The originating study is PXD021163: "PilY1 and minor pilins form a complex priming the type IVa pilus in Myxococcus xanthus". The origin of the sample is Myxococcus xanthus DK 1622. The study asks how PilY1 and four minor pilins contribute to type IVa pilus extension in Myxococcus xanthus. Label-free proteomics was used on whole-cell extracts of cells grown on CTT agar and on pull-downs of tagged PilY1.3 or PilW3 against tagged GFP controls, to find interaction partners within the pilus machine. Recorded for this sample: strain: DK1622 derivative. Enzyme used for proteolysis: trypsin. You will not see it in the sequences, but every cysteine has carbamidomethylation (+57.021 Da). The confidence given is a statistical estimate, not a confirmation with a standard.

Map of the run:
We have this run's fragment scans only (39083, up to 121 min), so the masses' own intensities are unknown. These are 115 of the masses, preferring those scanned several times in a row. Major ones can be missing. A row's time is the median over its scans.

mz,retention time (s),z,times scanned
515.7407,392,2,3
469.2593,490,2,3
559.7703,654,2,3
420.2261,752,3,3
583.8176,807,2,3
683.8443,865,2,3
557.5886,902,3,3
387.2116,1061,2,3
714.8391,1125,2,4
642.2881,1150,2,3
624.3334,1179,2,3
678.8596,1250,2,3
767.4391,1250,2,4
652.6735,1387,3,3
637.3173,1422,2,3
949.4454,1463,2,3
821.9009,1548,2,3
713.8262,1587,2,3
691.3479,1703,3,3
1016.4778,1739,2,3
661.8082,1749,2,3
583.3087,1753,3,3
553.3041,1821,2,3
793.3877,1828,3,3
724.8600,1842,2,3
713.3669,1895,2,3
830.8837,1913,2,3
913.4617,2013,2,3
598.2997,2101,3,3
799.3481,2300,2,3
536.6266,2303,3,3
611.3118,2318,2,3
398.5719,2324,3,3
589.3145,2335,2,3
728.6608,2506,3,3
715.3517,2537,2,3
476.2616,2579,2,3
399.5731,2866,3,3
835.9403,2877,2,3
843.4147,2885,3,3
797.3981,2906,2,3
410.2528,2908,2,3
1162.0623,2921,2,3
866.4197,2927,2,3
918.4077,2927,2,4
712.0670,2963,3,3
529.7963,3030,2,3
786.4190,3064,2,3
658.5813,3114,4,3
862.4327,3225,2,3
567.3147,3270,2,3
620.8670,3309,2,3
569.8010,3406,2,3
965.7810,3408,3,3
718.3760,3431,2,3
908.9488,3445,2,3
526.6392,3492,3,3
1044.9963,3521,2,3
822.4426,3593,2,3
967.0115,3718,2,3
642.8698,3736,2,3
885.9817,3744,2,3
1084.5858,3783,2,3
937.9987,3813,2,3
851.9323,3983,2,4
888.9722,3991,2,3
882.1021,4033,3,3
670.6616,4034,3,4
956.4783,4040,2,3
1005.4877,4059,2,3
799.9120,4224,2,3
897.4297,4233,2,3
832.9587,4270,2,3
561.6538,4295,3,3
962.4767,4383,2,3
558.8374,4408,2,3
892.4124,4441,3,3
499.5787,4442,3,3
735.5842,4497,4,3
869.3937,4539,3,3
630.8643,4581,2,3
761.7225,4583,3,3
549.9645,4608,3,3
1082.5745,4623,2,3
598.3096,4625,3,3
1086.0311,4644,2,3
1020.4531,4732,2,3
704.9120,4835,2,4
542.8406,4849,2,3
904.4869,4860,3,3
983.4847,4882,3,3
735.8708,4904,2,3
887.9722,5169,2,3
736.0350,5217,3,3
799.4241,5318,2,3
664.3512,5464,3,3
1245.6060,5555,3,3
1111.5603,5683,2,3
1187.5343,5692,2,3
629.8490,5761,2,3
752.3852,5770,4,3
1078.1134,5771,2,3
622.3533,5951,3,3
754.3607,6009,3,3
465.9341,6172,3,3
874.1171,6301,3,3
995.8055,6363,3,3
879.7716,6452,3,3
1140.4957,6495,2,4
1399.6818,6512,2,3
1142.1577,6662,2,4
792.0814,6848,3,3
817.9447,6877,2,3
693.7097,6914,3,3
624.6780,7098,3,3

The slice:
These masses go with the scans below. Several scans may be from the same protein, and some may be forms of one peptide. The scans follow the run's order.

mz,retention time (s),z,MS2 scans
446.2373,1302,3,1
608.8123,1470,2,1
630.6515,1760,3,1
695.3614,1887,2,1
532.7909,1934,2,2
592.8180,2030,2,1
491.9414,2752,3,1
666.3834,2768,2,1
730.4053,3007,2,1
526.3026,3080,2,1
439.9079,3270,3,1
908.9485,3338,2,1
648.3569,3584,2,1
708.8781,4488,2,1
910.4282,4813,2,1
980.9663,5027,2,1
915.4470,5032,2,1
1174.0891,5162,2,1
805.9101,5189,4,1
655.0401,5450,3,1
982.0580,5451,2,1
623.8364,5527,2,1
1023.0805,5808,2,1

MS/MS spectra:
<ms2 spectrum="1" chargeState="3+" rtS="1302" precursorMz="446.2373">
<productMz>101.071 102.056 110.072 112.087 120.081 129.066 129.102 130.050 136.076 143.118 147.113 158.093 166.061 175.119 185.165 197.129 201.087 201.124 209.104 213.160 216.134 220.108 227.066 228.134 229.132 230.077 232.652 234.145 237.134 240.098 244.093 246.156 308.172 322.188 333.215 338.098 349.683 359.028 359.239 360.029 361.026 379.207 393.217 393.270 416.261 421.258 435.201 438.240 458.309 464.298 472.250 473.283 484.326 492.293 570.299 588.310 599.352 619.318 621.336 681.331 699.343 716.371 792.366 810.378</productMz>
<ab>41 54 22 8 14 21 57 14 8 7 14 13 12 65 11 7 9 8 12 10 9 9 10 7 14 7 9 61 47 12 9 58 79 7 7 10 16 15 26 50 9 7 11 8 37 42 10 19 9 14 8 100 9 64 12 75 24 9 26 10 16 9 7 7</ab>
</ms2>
Fragment annotation:
* 175.119 = y1+ +R
* 246.156 = y2+ +A
* 359.239 = y3+ +L
* 416.261 = y4+ +G
* 473.283 = y5+ +G
* 588.310 = y6+ +D
* 716.371 = y7+ +Q
* 619.318 = y12++
* 237.134 = b2+ +VH
* 308.172 = b3+ +A
* 421.258 = b4+ +L
* 492.293 = b5+ +A
* 621.336 = b6+ +E
* 158.093 = y1-NH3+
* 229.132 = y2-NH3+
* 570.299 = y6-H2O+
* 699.343 = y7-NH3+
* 349.683 = y7-H2O++
* 464.298 = a5+
* 201.087 = int AE
* 209.104 = int HA
* 228.134 = int GGL
* 230.077 = int DGG
* 244.093 = int QD
* 322.188 = int HAL
* 101.071 = immonium Q
* 102.056 = immonium E
* 110.072 = immonium H
* 112.087 = immonium R-NH3
Top candidate: VHALAEQDGGLAR
Estimated confidence: 99%

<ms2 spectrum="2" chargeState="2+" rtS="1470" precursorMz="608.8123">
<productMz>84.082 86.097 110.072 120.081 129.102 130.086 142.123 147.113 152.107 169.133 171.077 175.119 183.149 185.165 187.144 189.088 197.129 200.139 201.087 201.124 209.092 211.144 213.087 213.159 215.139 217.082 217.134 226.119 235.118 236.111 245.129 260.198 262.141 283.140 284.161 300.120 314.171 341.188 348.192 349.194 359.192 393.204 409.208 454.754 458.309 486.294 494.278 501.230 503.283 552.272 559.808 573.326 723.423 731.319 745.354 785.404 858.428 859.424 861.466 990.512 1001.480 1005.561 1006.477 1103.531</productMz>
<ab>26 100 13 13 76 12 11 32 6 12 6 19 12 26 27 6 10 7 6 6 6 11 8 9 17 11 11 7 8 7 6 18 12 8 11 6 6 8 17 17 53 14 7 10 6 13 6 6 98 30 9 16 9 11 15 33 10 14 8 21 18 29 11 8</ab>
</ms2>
Fragment annotation:
* 147.113 = y1+ +K
* 262.141 = y2+ +D
* 359.192 = y3+ +P
* 731.319 = y7+
* 859.424 = y8+ +K
* 1006.477 = y9+ +F
* 1103.531 = y10+ +P
* 552.272 = y10++
* 211.144 = b2+ +IP
* 858.428 = b8+
* 129.102 = y1-H2O+
* 130.086 = y1-NH3+
* 341.188 = y3-H2O+
* 183.149 = a2+
* 84.082 = immonium K-NH3
* 86.097 = immonium L/I
* 120.081 = immonium F
Top candidate: IPFKDAADPDK
Estimated confidence: 99%

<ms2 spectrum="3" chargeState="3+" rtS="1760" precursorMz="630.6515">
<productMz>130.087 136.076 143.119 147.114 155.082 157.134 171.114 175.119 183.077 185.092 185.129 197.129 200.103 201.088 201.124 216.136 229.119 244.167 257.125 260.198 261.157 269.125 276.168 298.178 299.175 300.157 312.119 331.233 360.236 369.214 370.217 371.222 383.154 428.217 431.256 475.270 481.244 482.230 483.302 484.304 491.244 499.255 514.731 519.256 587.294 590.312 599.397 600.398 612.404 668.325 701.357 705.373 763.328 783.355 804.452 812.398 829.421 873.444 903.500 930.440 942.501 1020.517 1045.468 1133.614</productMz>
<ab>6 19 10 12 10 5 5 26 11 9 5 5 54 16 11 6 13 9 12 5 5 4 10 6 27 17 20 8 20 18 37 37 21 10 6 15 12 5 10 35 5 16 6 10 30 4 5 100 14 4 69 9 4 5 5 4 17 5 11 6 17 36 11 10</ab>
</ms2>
Fragment annotation:
* 175.119 = y1+ +R
* 360.236 = y3+ +GK
* 475.270 = y4+ +D
* 701.357 = y6+ +PE
* 829.421 = y7+ +Q
* 942.501 = y8+ +L
* 200.103 = b2+ +QA
* 499.255 = b5+ +EAV
* 812.398 = y7-NH3+
* 183.077 = b2-NH3+
* 312.119 = b3-NH3+
* 383.154 = b4-NH3+
* 481.244 = b5-H2O+
* 482.230 = b5-NH3+
* 930.440 = b9-H2O+
* 300.157 = int EAV
* 136.076 = immonium Y
Top candidate: QAEAVYGTQLQPEDGKR
Estimated confidence: 99%

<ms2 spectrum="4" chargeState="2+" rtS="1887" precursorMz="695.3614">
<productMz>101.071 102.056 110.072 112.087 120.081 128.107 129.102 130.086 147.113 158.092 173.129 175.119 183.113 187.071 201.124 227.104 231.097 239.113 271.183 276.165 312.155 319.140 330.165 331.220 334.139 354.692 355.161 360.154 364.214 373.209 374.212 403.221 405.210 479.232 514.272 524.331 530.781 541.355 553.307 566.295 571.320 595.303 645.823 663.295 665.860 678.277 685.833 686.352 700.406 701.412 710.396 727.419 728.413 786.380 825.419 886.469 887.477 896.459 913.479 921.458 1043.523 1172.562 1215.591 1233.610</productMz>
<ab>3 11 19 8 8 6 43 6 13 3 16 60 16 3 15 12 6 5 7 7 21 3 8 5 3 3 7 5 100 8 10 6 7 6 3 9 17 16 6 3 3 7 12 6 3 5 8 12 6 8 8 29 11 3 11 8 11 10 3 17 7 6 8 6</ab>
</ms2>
Fragment annotation:
* 175.119 = y1+ +R
* 331.220 = y2+ +R
* 541.355 = y4+ +PL
* 727.419 = y6+ +GE
* 364.214 = y6++
* 913.479 = y8+ +AD
* 530.781 = y9++ +F
* 595.303 = y10++ +E
* 645.823 = y11++ +T
* 201.124 = b2+ +VT
* 330.165 = b3+ +E
* 663.295 = b6+ +FAD
* 1215.591 = b11+
* 158.092 = y1-NH3+
* 524.331 = y4-NH3+
* 710.396 = y6-NH3+
* 825.419 = y7-NH3+
* 896.459 = y8-NH3+
* 1043.523 = y9-NH3+
* 1172.562 = y10-NH3+
* 183.113 = b2-H2O+
* 312.155 = b3-H2O+
* 173.129 = a2+
* 686.352 = parent-H2O++
* 187.071 = int AD
* 227.104 = int EP
* 231.097 = int TE
* 334.139 = int FAD
* 102.056 = immonium E
* 112.087 = immonium R-NH3
* 120.081 = immonium F
Top candidate: VTEFADGEPLRR
Estimated confidence: 99%

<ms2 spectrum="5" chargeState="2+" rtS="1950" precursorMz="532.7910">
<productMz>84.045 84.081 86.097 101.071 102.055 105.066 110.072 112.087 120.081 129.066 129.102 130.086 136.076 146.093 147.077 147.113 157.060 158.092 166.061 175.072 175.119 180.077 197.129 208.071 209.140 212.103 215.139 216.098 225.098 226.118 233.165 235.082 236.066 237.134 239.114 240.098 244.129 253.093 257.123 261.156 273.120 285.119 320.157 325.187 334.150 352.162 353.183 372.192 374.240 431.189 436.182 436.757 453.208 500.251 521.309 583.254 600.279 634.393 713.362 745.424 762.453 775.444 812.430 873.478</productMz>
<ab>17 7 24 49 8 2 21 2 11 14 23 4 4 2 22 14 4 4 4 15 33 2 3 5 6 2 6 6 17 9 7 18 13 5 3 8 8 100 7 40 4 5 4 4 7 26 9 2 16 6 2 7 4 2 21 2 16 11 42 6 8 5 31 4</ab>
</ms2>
Fragment annotation:
* 147.113 = y1+ +K
* 261.156 = y2+ +N
* 374.240 = y3+ +L
* 521.309 = y4+ +F
* 634.393 = y5+ +I
* 762.453 = y6+ +Q
* 175.072 = b2+ +SS
* 431.189 = b4+ +QQ
* 129.102 = y1-H2O+
* 130.086 = y1-NH3+
* 244.129 = y2-NH3+
* 745.424 = y6-NH3+
* 873.478 = y7-NH3+
* 157.060 = b2-H2O+
* 285.119 = b3-H2O+
* 147.077 = a2+
* 84.045 = immonium Q-NH3
* 84.081 = immonium K-NH3
* 86.097 = immonium L/I
* 101.071 = immonium Q
* 120.081 = immonium F
Top candidate: SSQQIFLNK
Estimated confidence: 99%
Looks chimeric with: DHVIFYDR/2 at m/z 532.76, with y1+ 175.119, b2+ 253.093, b3+ 352.162, y3+ 453.208, y4+ 600.279, y5+ 713.362, y6+ 812.430

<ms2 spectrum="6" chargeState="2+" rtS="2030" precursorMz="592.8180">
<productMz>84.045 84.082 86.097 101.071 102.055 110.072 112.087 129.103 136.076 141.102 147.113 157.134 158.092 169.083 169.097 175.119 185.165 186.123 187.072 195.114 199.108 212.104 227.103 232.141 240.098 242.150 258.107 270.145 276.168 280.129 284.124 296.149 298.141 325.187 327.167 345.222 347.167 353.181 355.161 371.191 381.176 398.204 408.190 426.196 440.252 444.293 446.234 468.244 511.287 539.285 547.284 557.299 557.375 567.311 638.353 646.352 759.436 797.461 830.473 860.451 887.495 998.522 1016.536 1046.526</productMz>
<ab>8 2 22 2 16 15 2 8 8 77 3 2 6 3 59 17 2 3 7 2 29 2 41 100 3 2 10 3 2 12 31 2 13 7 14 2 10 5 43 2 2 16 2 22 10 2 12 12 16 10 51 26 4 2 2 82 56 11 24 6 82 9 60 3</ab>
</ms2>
Fragment annotation:
* 175.119 = y1+ +R
* 232.141 = y2+ +G
* 347.167 = y3+ +D
* 446.234 = y4+ +V
* 547.284 = y5+ +T
* 646.352 = y6+ +V
* 759.436 = y7+ +I
* 830.473 = y8+ +A
* 887.495 = y9+ +G
* 1016.536 = y10+ +E
* 557.299 = y11++ +P
* 169.097 = b2+ +AP
* 298.141 = b3+ +E
* 355.161 = b4+ +G
* 426.196 = b5+ +A
* 539.285 = b6+ +I
* 638.353 = b7+ +V
* 158.092 = y1-NH3+
* 998.522 = y10-H2O+
* 280.129 = b3-H2O+
* 408.190 = b5-H2O+
* 141.102 = a2+
* 270.145 = a3+
* 327.167 = a4+
* 398.204 = a5+
* 511.287 = a6+
* 187.072 = int EG
* 199.108 = int PE-CO
* 227.103 = int PE
* 240.098 = int EGA-H2O
* 242.150 = int GAI
* 258.107 = int EGA
* 284.124 = int PEG
* 371.191 = int EGAI
* 468.244 = int PEGAI
* 567.311 = int PEGAIV
* 84.045 = immonium E-H2O
* 86.097 = immonium L/I
* 102.055 = immonium E
* 112.087 = immonium R-NH3
Top candidate: APEGAIVTVDGR
Estimated confidence: 99%

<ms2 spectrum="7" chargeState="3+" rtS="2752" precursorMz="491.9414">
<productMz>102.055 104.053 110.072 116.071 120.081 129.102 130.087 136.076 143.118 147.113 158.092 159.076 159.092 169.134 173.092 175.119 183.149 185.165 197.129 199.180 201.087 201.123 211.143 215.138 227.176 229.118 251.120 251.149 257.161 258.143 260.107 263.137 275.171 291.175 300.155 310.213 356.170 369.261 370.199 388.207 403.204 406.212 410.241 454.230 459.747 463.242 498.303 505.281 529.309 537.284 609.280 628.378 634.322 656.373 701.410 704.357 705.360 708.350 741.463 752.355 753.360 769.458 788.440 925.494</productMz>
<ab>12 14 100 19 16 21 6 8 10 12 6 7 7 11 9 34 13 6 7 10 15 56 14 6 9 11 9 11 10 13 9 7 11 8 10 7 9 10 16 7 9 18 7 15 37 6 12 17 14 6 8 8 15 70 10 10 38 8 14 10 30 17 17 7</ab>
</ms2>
Fragment annotation:
* 147.113 = y1+ +K
* 275.171 = y2+ +Q
* 406.212 = y3+ +M
* 505.281 = y4+ +V
* 634.322 = y5+ +E
* 705.360 = y6+ +A
* 369.261 = b3+ +RVI
* 498.303 = b4+ +E
* 656.373 = b6+ +TG
* 769.458 = b7+ +I
* 129.102 = y1-H2O+
* 130.087 = y1-NH3+
* 257.161 = y2-H2O+
* 258.143 = y2-NH3+
* 120.081 = b2-NH3++
* 291.175 = b5-H2O++
* 628.378 = a6+
* 741.463 = a7+
* 300.155 = int AEV
* 102.055 = immonium E
* 104.053 = immonium M
Top candidate: RVIETGIAEVMQK
Estimated confidence: 99%

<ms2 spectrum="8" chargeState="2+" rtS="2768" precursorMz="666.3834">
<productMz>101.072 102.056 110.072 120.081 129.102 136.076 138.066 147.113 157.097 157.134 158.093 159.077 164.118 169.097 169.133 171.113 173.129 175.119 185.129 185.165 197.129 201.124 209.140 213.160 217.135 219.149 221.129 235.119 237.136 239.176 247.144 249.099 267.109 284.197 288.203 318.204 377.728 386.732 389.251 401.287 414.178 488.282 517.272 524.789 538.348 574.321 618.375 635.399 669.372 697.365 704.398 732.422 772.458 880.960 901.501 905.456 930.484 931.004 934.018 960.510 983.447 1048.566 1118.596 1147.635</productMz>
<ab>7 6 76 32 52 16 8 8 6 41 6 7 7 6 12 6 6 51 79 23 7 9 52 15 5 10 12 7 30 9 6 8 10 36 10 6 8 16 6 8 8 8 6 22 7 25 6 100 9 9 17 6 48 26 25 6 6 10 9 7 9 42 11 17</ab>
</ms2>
Fragment annotation:
* 175.119 = y1+ +R
* 288.203 = y2+ +L
* 401.287 = y3+ +I
* 538.348 = y4+ +H
* 635.399 = y5+ +P
* 318.204 = y5++
* 772.458 = y6+ +H
* 386.732 = y6++
* 901.501 = y7+ +E
* 1048.566 = y8+ +F
* 524.789 = y8++
* 1147.635 = y9+ +V
* 574.321 = y9++
* 185.129 = b2+ +AL
* 284.197 = b3+ +V
* 697.365 = b6+ +FEH
* 158.093 = y1-NH3+
* 618.375 = y5-NH3+
* 157.134 = a2+
* 669.372 = a6+
* 185.165 = int LV-CO
* 213.160 = int LV
* 219.149 = int VF-CO
* 235.119 = int HP
* 247.144 = int VF
* 249.099 = int EH-H2O
* 267.109 = int EH
* 414.178 = int FEH
* 102.056 = immonium E
* 110.072 = immonium H
* 120.081 = immonium F
Top candidate: ALVFEHPHILR
Estimated confidence: 99%

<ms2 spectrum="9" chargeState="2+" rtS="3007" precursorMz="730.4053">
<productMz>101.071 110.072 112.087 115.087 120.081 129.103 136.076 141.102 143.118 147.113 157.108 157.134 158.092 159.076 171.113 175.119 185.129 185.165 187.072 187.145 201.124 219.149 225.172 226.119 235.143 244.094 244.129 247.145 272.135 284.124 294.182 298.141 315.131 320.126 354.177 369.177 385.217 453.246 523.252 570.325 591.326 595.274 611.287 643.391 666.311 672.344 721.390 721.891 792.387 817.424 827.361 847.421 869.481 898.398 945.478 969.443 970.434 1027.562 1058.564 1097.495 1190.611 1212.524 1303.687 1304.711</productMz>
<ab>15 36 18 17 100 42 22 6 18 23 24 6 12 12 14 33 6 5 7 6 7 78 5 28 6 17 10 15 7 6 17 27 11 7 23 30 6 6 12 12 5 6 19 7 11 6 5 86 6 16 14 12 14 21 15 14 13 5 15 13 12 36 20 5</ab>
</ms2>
Fragment annotation:
* 175.119 = y1+ +R
* 643.391 = y6+
* 869.481 = y8+ +PE
* 1027.562 = y10+ +SA
* 1190.611 = y11+ +Y
* 1303.687 = y12+ +L
* 591.326 = b5+
* 817.424 = b7+ +PE
* 945.478 = b8+ +Q
* 1058.564 = b9+ +L
* 157.108 = y1-H2O+
* 158.092 = y1-NH3+
* 272.135 = y3-NH3+
* 385.217 = y4-NH3+
* 721.390 = parent-H2O++
* 721.891 = parent-NH3++
* 298.141 = int APE
* 101.071 = immonium Q
* 112.087 = immonium R-NH3
* 136.076 = immonium Y
Top candidate: RLYSAPEQLLGGR
Estimated confidence: 99%
Looks chimeric with: VFDGAAASEGMEFK/2 at m/z 729.83, with y1+ 147.113, b2+ 247.145, y2+ 294.182, y5+ 611.287, y7+ 827.361, y8+ 898.398, y11+ 1097.495, y12+ 1212.524

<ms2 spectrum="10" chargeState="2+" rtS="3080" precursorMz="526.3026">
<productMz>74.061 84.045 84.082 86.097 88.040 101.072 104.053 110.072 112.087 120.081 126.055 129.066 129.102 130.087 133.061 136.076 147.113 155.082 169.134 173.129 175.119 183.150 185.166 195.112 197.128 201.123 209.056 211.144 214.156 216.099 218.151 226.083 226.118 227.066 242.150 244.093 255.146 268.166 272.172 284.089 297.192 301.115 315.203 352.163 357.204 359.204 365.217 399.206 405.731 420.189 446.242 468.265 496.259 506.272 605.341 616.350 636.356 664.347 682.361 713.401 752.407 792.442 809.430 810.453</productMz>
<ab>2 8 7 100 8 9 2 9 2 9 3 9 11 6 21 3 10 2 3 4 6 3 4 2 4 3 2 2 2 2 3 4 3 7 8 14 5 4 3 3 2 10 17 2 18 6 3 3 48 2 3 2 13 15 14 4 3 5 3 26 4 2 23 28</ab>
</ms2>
Fragment annotation:
* 147.113 = y1+ +K
* 218.151 = y2+ +A
* 315.203 = y3+ +P
* 446.242 = y4+ +M
* 616.350 = y6+ +GL
* 713.401 = y7+ +P
* 357.204 = y7++
* 810.453 = y8+ +P
* 405.731 = y8++
* 129.066 = b2+ +GA
* 242.150 = b3+ +L
* 129.102 = y1-H2O+
* 130.087 = y1-NH3+
* 201.123 = y2-NH3+
* 297.192 = y3-H2O+
* 101.072 = a2+
* 214.156 = a3+
* 155.082 = int PG
* 183.150 = int LP-CO
* 195.112 = int PP
* 211.144 = int LP
* 268.166 = int PGL
* 365.217 = int LPPG
* 399.206 = int PGLM
* 496.259 = int PPGLM
* 84.082 = immonium K-NH3
* 86.097 = immonium L/I
* 104.053 = immonium M
Top candidate: GALPPGLMPAK
Estimated confidence: 99%
Looks chimeric with: DQGFVFSPR/2 at m/z 526.76, with y1+ 175.119, b2+ 244.093, y2+ 272.172, b3+ 301.115, y3+ 359.204, y4+ 506.272, y5+ 605.341, y6+ 752.407, y7+ 809.430

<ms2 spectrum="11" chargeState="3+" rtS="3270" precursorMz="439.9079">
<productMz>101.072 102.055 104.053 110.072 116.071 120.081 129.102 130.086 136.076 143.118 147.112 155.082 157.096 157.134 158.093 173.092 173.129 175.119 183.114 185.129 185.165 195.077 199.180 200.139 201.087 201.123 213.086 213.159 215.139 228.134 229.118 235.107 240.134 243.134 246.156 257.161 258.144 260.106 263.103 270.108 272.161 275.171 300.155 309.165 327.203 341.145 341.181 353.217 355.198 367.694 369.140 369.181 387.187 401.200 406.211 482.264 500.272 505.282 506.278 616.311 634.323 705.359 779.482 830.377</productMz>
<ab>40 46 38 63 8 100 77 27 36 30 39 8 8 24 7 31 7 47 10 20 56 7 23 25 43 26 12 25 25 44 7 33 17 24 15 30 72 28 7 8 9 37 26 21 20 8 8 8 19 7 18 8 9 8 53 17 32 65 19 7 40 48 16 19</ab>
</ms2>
Against scan 7, this peptide measures about 156.10 Da lighter. Shared peaks include scan 7's y1+, y2+, y3+, y4+, y5+ and y6+. Moved by the same mass: scan 7's b3+ to 213.159 (b2+ here), b6+ to 500.272 (b5+ here).
Fragment annotation:
* 147.112 = y1+ +K
* 275.171 = y2+ +Q
* 406.211 = y3+ +M
* 505.282 = y4+ +V
* 634.323 = y5+ +E
* 705.359 = y6+ +A
* 213.159 = b2+ +VI
* 500.272 = b5+ +ETG
* 129.102 = y1-H2O+
* 130.086 = y1-NH3+
* 257.161 = y2-H2O+
* 258.144 = y2-NH3+
* 616.311 = y5-H2O+
* 482.264 = b5-H2O+
* 185.165 = a2+
* 272.161 = int TGI
* 300.155 = int AEV
* 401.200 = int IETG
* 101.072 = immonium Q
* 102.055 = immonium E
* 104.053 = immonium M
Top candidate: VIETGIAEVMQK
Estimated confidence: 99%

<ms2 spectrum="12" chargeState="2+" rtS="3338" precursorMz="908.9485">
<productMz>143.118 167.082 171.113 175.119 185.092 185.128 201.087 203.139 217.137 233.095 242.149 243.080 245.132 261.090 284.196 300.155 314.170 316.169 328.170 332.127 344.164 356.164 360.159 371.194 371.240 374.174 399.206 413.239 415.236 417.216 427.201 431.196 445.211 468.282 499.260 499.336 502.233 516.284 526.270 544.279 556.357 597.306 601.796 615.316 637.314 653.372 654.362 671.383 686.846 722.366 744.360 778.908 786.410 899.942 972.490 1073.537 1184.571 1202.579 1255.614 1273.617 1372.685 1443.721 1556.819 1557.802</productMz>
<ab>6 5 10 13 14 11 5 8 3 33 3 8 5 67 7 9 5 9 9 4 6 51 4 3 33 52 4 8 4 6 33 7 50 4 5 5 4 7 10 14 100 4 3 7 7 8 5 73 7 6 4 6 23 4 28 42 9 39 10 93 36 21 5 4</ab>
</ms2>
Fragment annotation: -
Top candidate: not identified

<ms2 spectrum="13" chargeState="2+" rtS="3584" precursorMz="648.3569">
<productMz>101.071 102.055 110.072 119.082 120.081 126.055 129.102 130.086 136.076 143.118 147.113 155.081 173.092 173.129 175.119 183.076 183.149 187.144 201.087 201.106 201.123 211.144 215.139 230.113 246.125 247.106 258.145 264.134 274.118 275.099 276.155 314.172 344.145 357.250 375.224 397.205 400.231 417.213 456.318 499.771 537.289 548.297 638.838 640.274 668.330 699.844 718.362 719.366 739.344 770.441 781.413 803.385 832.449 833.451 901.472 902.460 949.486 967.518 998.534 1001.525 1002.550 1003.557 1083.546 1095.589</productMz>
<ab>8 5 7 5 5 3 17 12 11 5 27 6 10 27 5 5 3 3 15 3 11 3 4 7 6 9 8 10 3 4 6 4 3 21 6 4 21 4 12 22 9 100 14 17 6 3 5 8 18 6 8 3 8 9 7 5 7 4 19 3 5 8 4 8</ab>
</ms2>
Fragment annotation:
* 147.113 = y1+ +K
* 357.250 = y3+ +PL
* 456.318 = y4+ +V
* 770.441 = y7+ +AQD
* 998.534 = y9+ +PM
* 499.771 = y9++
* 1095.589 = y10+ +P
* 548.297 = y10++
* 201.123 = b2+ +SL
* 129.102 = y1-H2O+
* 130.086 = y1-NH3+
* 173.129 = a2+
* 183.149 = int LP-CO
* 211.144 = int LP
* 640.274 = int PPMAQD
* 101.071 = immonium Q
Top candidate: SLPPMAQDVPLK
Estimated confidence: 99%

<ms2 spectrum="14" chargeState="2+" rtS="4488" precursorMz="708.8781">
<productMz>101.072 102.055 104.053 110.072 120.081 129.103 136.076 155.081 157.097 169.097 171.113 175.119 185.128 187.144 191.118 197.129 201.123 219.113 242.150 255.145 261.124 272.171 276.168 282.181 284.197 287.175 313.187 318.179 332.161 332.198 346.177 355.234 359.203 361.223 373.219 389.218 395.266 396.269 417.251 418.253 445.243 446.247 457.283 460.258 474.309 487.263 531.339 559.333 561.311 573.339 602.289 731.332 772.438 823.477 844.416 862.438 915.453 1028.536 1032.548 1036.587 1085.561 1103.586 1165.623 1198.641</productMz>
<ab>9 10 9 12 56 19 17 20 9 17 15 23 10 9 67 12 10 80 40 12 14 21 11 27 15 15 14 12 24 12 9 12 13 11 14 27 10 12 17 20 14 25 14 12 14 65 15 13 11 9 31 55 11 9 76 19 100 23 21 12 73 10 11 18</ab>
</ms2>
Fragment annotation:
* 175.119 = y1+ +R
* 272.171 = y2+ +P
* 359.203 = y3+ +S
* 487.263 = y5+ +GA
* 602.289 = y6+ +D
* 731.332 = y7+ +E
* 844.416 = y8+ +L
* 915.453 = y9+ +A
* 1028.536 = y10+ +L
* 1085.561 = y11+ +G
* 1198.641 = y12+ +L
* 219.113 = b2+ +AF
* 332.198 = b3+ +L
* 389.218 = b4+ +G
* 573.339 = b6+ +LA
* 255.145 = y2-NH3+
* 191.118 = a2+
* 361.223 = a4+
* 171.113 = int LG
* 185.128 = int LA
* 242.150 = int GLA
* 284.197 = int LGL
* 318.179 = int FLG
* 355.234 = int LGLA
* 102.055 = immonium E
* 120.081 = immonium F
Top candidate: AFLGLALEDGASPR
Estimated confidence: 99%

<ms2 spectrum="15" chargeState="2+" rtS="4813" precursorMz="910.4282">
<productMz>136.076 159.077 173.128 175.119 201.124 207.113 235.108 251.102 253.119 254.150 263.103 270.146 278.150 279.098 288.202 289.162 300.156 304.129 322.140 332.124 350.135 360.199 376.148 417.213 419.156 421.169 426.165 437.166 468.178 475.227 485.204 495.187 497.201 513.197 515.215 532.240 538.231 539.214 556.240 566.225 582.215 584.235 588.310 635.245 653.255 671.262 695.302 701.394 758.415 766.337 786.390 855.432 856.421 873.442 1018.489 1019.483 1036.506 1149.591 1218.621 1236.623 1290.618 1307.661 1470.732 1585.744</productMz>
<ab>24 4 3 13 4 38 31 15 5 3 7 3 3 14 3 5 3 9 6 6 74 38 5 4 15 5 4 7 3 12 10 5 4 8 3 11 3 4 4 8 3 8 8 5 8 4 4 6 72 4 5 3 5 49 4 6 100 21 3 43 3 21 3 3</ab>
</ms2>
Fragment annotation:
* 175.119 = y1+ +R
* 289.162 = y2+ +N
* 360.199 = y3+ +A
* 475.227 = y4+ +D
* 588.310 = y5+ +L
* 701.394 = y6+ +L
* 758.415 = y7+ +G
* 873.442 = y8+ +N[Deamidated]
* 1036.506 = y9+ +Y
* 1149.591 = y10+ +I
* 1236.623 = y11+ +S
* 1307.661 = y12+ +A
* 1470.732 = y13+ +Y
* 1585.744 = y14+ +D
* 235.108 = b2+ +SF
* 350.135 = b3+ +D
* 513.197 = b4+ +Y
* 584.235 = b5+ +A
* 671.262 = b6+ +S
* 855.432 = y8-H2O+
* 856.421 = y8-NH3+
* 1018.489 = y9-H2O+
* 1019.483 = y9-NH3+
* 1218.621 = y11-H2O+
* 332.124 = b3-H2O+
* 495.187 = b4-H2O+
* 566.225 = b5-H2O+
* 653.255 = b6-H2O+
* 766.337 = b7-H2O+
* 207.113 = a2+
* 322.140 = a3+
* 485.204 = a4+
* 556.240 = a5+
* 159.077 = int AS
* 173.128 = int SI-CO
* 201.124 = int SI
* 251.102 = int DY-CO
* 263.103 = int FD
* 279.098 = int DY
* 300.156 = int LDA
* 426.165 = int FDY
* 437.166 = int DYAS
* 497.201 = int FDYA
* 136.076 = immonium Y
Top candidate: SFDYASIYN[Deamidated]GLLDANR
Estimated confidence: 99%

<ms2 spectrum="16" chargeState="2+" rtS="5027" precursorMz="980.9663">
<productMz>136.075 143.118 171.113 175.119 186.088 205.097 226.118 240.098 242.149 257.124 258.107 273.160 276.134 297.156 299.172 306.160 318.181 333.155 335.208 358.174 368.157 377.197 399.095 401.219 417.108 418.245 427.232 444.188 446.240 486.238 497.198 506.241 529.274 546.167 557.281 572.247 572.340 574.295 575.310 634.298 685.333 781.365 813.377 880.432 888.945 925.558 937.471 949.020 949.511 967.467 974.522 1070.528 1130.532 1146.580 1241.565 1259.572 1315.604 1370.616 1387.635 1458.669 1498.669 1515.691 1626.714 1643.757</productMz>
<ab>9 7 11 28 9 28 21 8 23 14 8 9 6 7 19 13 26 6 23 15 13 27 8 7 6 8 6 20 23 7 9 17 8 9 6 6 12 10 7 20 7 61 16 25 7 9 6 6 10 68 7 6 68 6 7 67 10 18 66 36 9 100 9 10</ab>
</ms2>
Fragment annotation:
* 175.119 = y1+ +R
* 306.160 = y2+ +M
* 377.197 = y3+ +A
* 506.241 = y4+ +E
* 634.298 = y5+ +Q
* 781.365 = y6+ +F
* 880.432 = y7+ +V
* 967.467 = y8+ +S
* 1130.532 = y9+ +Y
* 1259.572 = y10+ +E
* 1387.635 = y11+ +Q
* 1458.669 = y12+ +A
* 1515.691 = y13+ +G
* 1643.757 = y14+ +Q
* 205.097 = b2+ +FG
* 318.181 = b3+ +L
* 446.240 = b4+ +Q
* 574.295 = b6+ +GA
* 1241.565 = y10-H2O+
* 1370.616 = y11-NH3+
* 1498.669 = y13-NH3+
* 1626.714 = y14-NH3+
* 486.238 = b5-NH3+
* 685.333 = b7-NH3+
* 418.245 = a4+
* 143.118 = int GL-CO
* 171.113 = int GL
* 186.088 = int QG
* 240.098 = int QE-H2O
* 242.149 = int LQ
* 257.124 = int QGA
* 258.107 = int QE
* 276.134 = int FQ
* 299.172 = int GLQ
* 136.075 = immonium Y
Top candidate: FGLQGAQEYSVFQEAMR
Estimated confidence: 99%

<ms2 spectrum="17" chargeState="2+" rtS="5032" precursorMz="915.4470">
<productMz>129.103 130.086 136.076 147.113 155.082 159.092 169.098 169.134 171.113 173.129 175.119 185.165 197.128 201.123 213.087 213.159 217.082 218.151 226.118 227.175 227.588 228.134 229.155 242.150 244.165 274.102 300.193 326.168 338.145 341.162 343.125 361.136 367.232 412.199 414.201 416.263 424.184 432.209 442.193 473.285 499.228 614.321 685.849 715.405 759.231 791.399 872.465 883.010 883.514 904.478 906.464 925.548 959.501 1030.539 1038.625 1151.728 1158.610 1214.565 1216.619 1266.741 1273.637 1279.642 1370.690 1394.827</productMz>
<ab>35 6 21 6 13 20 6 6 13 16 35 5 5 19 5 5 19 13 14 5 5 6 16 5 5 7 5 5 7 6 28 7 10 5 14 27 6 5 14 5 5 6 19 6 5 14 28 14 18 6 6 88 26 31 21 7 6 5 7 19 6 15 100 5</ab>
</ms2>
Fragment annotation:
* 175.119 = y1+ +R
* 416.263 = y4+ +GAL
* 872.465 = y8+
* 959.501 = y9+ +S
* 1030.539 = y10+ +A
* 1216.619 = y11+ +W
* 1273.637 = y12+ +G
* 1370.690 = y13+ +P
* 685.849 = y13++
* 217.082 = b2+ +SE
* 274.102 = b3+ +G
* 361.136 = b4+ +S
* 343.125 = b4-H2O+
* 442.193 = b5-H2O+
* 155.082 = int PG
* 169.134 = int VP-CO
* 197.128 = int VP
* 242.150 = int GAL
* 341.162 = int PGW
* 412.199 = int PGWA
* 499.228 = int PGWAS
* 159.092 = immonium W
Top candidate: SEGSVPGWASPMLDGALR
Estimated confidence: 99%

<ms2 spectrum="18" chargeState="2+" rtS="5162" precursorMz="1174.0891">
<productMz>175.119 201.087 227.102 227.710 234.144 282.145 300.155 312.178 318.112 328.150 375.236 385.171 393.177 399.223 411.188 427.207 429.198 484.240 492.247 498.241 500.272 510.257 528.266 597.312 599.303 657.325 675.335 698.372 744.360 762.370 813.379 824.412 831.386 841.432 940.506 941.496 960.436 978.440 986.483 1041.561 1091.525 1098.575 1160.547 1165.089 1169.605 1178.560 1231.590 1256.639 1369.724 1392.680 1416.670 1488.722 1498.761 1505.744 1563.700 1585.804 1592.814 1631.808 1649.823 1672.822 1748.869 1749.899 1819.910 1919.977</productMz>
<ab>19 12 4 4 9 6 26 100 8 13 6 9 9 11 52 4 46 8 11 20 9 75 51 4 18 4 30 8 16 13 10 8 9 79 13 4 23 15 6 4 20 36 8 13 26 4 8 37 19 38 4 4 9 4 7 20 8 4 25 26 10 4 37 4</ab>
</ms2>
Fragment annotation:
* 234.144 = y2+ +SK
* 986.483 = y8+
* 1392.680 = y12+
* 1649.823 = y15+ +GSL
* 1748.869 = y16+ +V
* 1819.910 = y17+ +A
* 201.087 = b2+ +EA
* 300.155 = b3+ +V
* 399.223 = b4+ +V
* 528.266 = b5+ +E
* 599.303 = b6+ +A
* 698.372 = b7+ +V
* 1631.808 = y15-H2O+
* 282.145 = b3-H2O+
* 510.257 = b5-H2O+
* 824.412 = b9-H2O+
* 500.272 = a5+
* 1165.089 = parent-H2O++
Top candidate: EAVVEAVGSLPTHAEFSEFLSK
Estimated confidence: 90%

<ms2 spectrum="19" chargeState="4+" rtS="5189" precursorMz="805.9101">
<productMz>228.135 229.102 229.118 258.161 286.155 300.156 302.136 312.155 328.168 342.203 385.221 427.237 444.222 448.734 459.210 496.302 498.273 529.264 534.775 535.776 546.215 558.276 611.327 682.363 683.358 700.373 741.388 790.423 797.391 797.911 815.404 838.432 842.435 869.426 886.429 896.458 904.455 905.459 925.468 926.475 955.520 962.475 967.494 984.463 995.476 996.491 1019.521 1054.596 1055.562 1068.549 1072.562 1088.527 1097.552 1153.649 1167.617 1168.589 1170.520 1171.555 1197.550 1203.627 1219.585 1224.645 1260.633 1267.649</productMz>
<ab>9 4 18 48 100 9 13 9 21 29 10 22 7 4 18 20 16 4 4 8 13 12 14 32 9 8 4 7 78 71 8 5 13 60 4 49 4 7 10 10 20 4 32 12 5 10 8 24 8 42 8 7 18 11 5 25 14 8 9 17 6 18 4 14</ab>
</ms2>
Fragment annotation: -
Top candidate: unassigned

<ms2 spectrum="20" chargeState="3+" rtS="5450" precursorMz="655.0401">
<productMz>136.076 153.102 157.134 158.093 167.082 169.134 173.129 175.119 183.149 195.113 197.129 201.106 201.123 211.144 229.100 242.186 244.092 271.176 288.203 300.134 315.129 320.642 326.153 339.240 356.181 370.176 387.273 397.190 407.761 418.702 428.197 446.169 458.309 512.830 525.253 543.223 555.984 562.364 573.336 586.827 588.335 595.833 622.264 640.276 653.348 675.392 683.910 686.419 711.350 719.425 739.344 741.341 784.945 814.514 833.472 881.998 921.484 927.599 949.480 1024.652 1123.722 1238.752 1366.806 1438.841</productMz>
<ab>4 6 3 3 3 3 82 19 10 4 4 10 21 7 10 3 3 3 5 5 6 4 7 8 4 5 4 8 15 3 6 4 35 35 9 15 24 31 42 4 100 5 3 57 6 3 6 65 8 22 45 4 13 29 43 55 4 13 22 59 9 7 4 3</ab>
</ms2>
Compared with scan 13, this peptide measures about 667.40 Da heavier. The peaks in common include that scan's b2+. Moved by the same mass, divided by the ion's charge: that scan's y1+ to 814.514 (y7+ here), y3+ to 1024.652 (y9+ here), y4+ to 1123.722 (y10+ here), y9++ to 833.472 (y15++ here), y10++ to 881.998 (y16++ here).
Fragment annotation:
* 175.119 = y1+ +R
* 288.203 = y2+ +L
* 387.273 = y3+ +V
* 458.309 = y4+ +A
* 573.336 = y5+ +D
* 686.419 = y6+ +L
* 814.514 = y7+ +K
* 407.761 = y7++
* 927.599 = y8+ +L
* 1024.652 = y9+ +P
* 512.830 = y9++
* 1123.722 = y10+ +V
* 562.364 = y10++
* 1238.752 = y11+ +D
* 1366.806 = y12+ +Q
* 683.910 = y12++
* 719.425 = y13++ +A
* 784.945 = y14++ +M
* 833.472 = y15++ +P
* 555.984 = y15+++
* 881.998 = y16++ +P
* 588.335 = y16+++
* 201.123 = b2+ +SL
* 158.093 = y1-NH3+
* 271.176 = y2-NH3+
* 675.392 = y12-NH3++
* 173.129 = a2+
* 169.134 = int VP-CO
* 183.149 = int LP-CO
* 195.113 = int PP
* 197.129 = int VP
* 201.106 = int PM-CO
* 211.144 = int LP
* 229.100 = int PM
* 242.186 = int LK
* 244.092 = int QD
* 315.129 = int AQD
* 326.153 = int PPM
* 339.240 = int PLK
* 397.190 = int PPMA
* 428.197 = int PMAQ
* 446.169 = int MAQD
* 525.253 = int PPMAQ
* 543.223 = int PMAQD
* 640.276 = int PPMAQD
Top candidate: SLPPMAQDVPLKLDAVLR
Estimated confidence: 99%

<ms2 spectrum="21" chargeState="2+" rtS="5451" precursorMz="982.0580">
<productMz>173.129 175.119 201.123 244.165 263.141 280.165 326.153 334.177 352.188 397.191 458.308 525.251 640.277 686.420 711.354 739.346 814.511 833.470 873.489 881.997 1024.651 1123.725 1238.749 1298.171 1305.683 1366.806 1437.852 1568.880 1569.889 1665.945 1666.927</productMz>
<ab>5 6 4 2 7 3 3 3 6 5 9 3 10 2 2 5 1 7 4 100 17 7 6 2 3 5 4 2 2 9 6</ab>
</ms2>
The same neutral mass as scan 20, at another charge and at about the same time. Recurring here: that scan's y6+, y7+, y9+, y10+, y11+, y12+, y15++ and y16++.
Fragment annotation:
* 175.119 = y1+ +R
* 458.308 = y4+ +AVL
* 686.420 = y6+ +LD
* 814.511 = y7+ +K
* 1024.651 = y9+ +PL
* 1123.725 = y10+ +V
* 1238.749 = y11+ +D
* 1366.806 = y12+ +Q
* 1437.852 = y13+ +A
* 1568.880 = y14+ +M
* 1665.945 = y15+ +P
* 833.470 = y15++
* 881.997 = y16++ +P
* 201.123 = b2+ +SL
* 873.489 = y16-NH3++
* 280.165 = b3-H2O+
* 173.129 = a2+
* 326.153 = int PPM
* 397.191 = int PPMA
* 525.251 = int PPMAQ
* 640.277 = int PPMAQD
* 1569.889 = y14+ iso1
Top candidate: SLPPMAQDVPLKLDAVLR
Estimated confidence: 99%

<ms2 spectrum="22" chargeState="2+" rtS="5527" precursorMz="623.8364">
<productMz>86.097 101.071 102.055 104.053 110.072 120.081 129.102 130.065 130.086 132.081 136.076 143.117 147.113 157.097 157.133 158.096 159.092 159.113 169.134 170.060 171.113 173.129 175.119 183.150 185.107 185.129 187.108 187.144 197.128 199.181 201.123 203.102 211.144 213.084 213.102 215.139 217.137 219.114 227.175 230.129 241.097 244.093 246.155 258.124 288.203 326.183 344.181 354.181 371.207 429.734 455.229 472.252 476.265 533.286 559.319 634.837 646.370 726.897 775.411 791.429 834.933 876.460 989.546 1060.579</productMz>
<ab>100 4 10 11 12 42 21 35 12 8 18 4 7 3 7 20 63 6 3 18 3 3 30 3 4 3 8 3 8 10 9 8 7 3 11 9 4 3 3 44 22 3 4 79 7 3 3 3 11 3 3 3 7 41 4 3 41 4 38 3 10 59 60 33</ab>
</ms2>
Fragment annotation:
* 175.119 = y1+ +R
* 288.203 = y2+ +L
* 476.265 = y4+ +GM
* 533.286 = y5+ +G
* 646.370 = y6+ +L
* 775.411 = y7+ +E
* 876.460 = y8+ +T
* 989.546 = y9+ +L
* 1060.579 = y10+ +A
* 258.124 = b2+ +WA
* 371.207 = b3+ +L
* 472.252 = b4+ +T
* 230.129 = a2+
* 143.117 = int LG-CO
* 157.133 = int AL-CO
* 171.113 = int LG
* 185.129 = int AL
* 187.144 = int LT-CO
* 197.128 = int LT-H2O
* 215.139 = int LT
* 344.181 = int LTE
* 86.097 = immonium L/I
* 102.055 = immonium E
* 104.053 = immonium M
* 159.092 = immonium W
Top candidate: WALTELGGMLR
Estimated confidence: 99%

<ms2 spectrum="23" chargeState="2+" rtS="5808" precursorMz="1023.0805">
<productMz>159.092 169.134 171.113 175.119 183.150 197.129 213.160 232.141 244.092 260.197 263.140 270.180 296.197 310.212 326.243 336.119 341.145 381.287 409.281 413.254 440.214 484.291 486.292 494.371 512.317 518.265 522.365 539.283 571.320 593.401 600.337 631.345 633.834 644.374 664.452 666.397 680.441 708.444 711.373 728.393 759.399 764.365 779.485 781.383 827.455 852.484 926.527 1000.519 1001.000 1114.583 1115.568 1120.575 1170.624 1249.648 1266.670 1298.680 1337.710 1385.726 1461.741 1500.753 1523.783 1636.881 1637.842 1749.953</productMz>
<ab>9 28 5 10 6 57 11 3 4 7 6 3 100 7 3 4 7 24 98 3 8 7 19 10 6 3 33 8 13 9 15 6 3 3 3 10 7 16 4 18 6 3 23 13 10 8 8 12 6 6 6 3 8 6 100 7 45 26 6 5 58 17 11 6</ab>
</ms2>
Fragment annotation:
* 260.197 = y2+ +LK
* 486.292 = y4+ +PE
* 600.337 = y5+ +N
* 728.393 = y6+ +Q
* 827.455 = y7+ +V
* 926.527 = y8+ +V
* 1266.670 = y11+ +PQD
* 633.834 = y11++
* 1337.710 = y12+ +A
* 1523.783 = y13+ +W
* 1636.881 = y14+ +I
* 1749.953 = y15+ +L
* 197.129 = b2+ +PV
* 296.197 = b3+ +V
* 409.281 = b4+ +L
* 522.365 = b5+ +I
* 708.444 = b6+ +W
* 779.485 = b7+ +A
* 711.373 = y6-NH3+
* 1249.648 = y11-NH3+
* 169.134 = a2+
* 381.287 = a4+
* 494.371 = a5+
* 213.160 = int VL
* 244.092 = int QD
* 326.243 = int VLI
* 341.145 = int PQD
* 413.254 = int LIW
* 440.214 = int PQDV
* 484.291 = int LIWA
* 539.283 = int PQDVV
* 159.092 = immonium W
Top candidate: PVVLIWAPQDVVQNPELK
Estimated confidence: 99%

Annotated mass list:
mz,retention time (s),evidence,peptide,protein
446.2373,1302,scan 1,VHALAEQDGGLAR,Serine/threonine protein kinase (Q1D418)
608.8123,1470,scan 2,IPFKDAADPDK,Serine/threonine protein kinase (Q1D418)
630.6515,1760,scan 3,QAEAVYGTQLQPEDGKR,ARG and Rhodanese-Phosphatase-superfamily-associated domain-containing protein (Q1D798)
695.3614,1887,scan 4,VTEFADGEPLRR,Serine/threonine protein kinase (Q1D418)
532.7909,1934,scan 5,SSQQIFLNK,Serine/threonine protein kinase (Q1D418)
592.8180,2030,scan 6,APEGAIVTVDGR,Serine/threonine protein kinase (Q1D418)
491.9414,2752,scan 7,RVIETGIAEVMQK,Serine/threonine protein kinase (Q1D418)
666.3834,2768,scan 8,ALVFEHPHILR,Serine/threonine protein kinase (Q1D418)
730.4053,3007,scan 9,RLYSAPEQLLGGR,Serine/threonine protein kinase (Q1D418)
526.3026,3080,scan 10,GALPPGLMPAK,Serine/threonine protein kinase (Q1D418)
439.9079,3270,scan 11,VIETGIAEVMQK,Serine/threonine protein kinase (Q1D418)
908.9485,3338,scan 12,unknown,-
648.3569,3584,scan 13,SLPPMAQDVPLK,Serine/threonine protein kinase (Q1D418)
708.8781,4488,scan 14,AFLGLALEDGASPR,Serine/threonine protein kinase (Q1D418)
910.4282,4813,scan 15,SFDYASIYN[Deamidated]GLLDANR,"NADH dehydrogenase I, M subunit (Q1DDD2)"
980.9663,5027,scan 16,FGLQGAQEYSVFQEAMR,Thioredoxin domain protein (Q1CY02)
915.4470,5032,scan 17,SEGSVPGWASPMLDGALR,ARG and Rhodanese-Phosphatase-superfamily-associated domain-containing protein (Q1D798)
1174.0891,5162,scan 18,EAVVEAVGSLPTHAEFSEFLSK,Serine/threonine protein kinase (Q1D418)
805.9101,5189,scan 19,unknown,-
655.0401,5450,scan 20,SLPPMAQDVPLKLDAVLR,Serine/threonine protein kinase (Q1D418)
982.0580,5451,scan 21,SLPPMAQDVPLKLDAVLR,Serine/threonine protein kinase (Q1D418)
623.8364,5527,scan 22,WALTELGGMLR,O-methyltransferase (Q1D6G4)
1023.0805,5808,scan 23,PVVLIWAPQDVVQNPELK,Serine/threonine protein kinase (Q1D418)

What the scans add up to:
- Scans 1, 2, 4, 5, 6, 7, 8, 9, 10, 11, 13, 14, 18, 20, 21 and 23: 15 peptides of Serine/threonine protein kinase (MXAN_4434, Q1D418). These scans cover residues 20-51, 61-96, 176-188, 212-222, 228-245, 264-285, 299-311, 326-336, 646-654 and 661-672 of its 724 residues.
- Scans 3 and 17: 2 peptides of ARG and Rhodanese-Phosphatase-superfamily-associated domain-containing protein (MXAN_3276, Q1D798). These scans cover residues 83-99 and 162-179 of its 389 residues.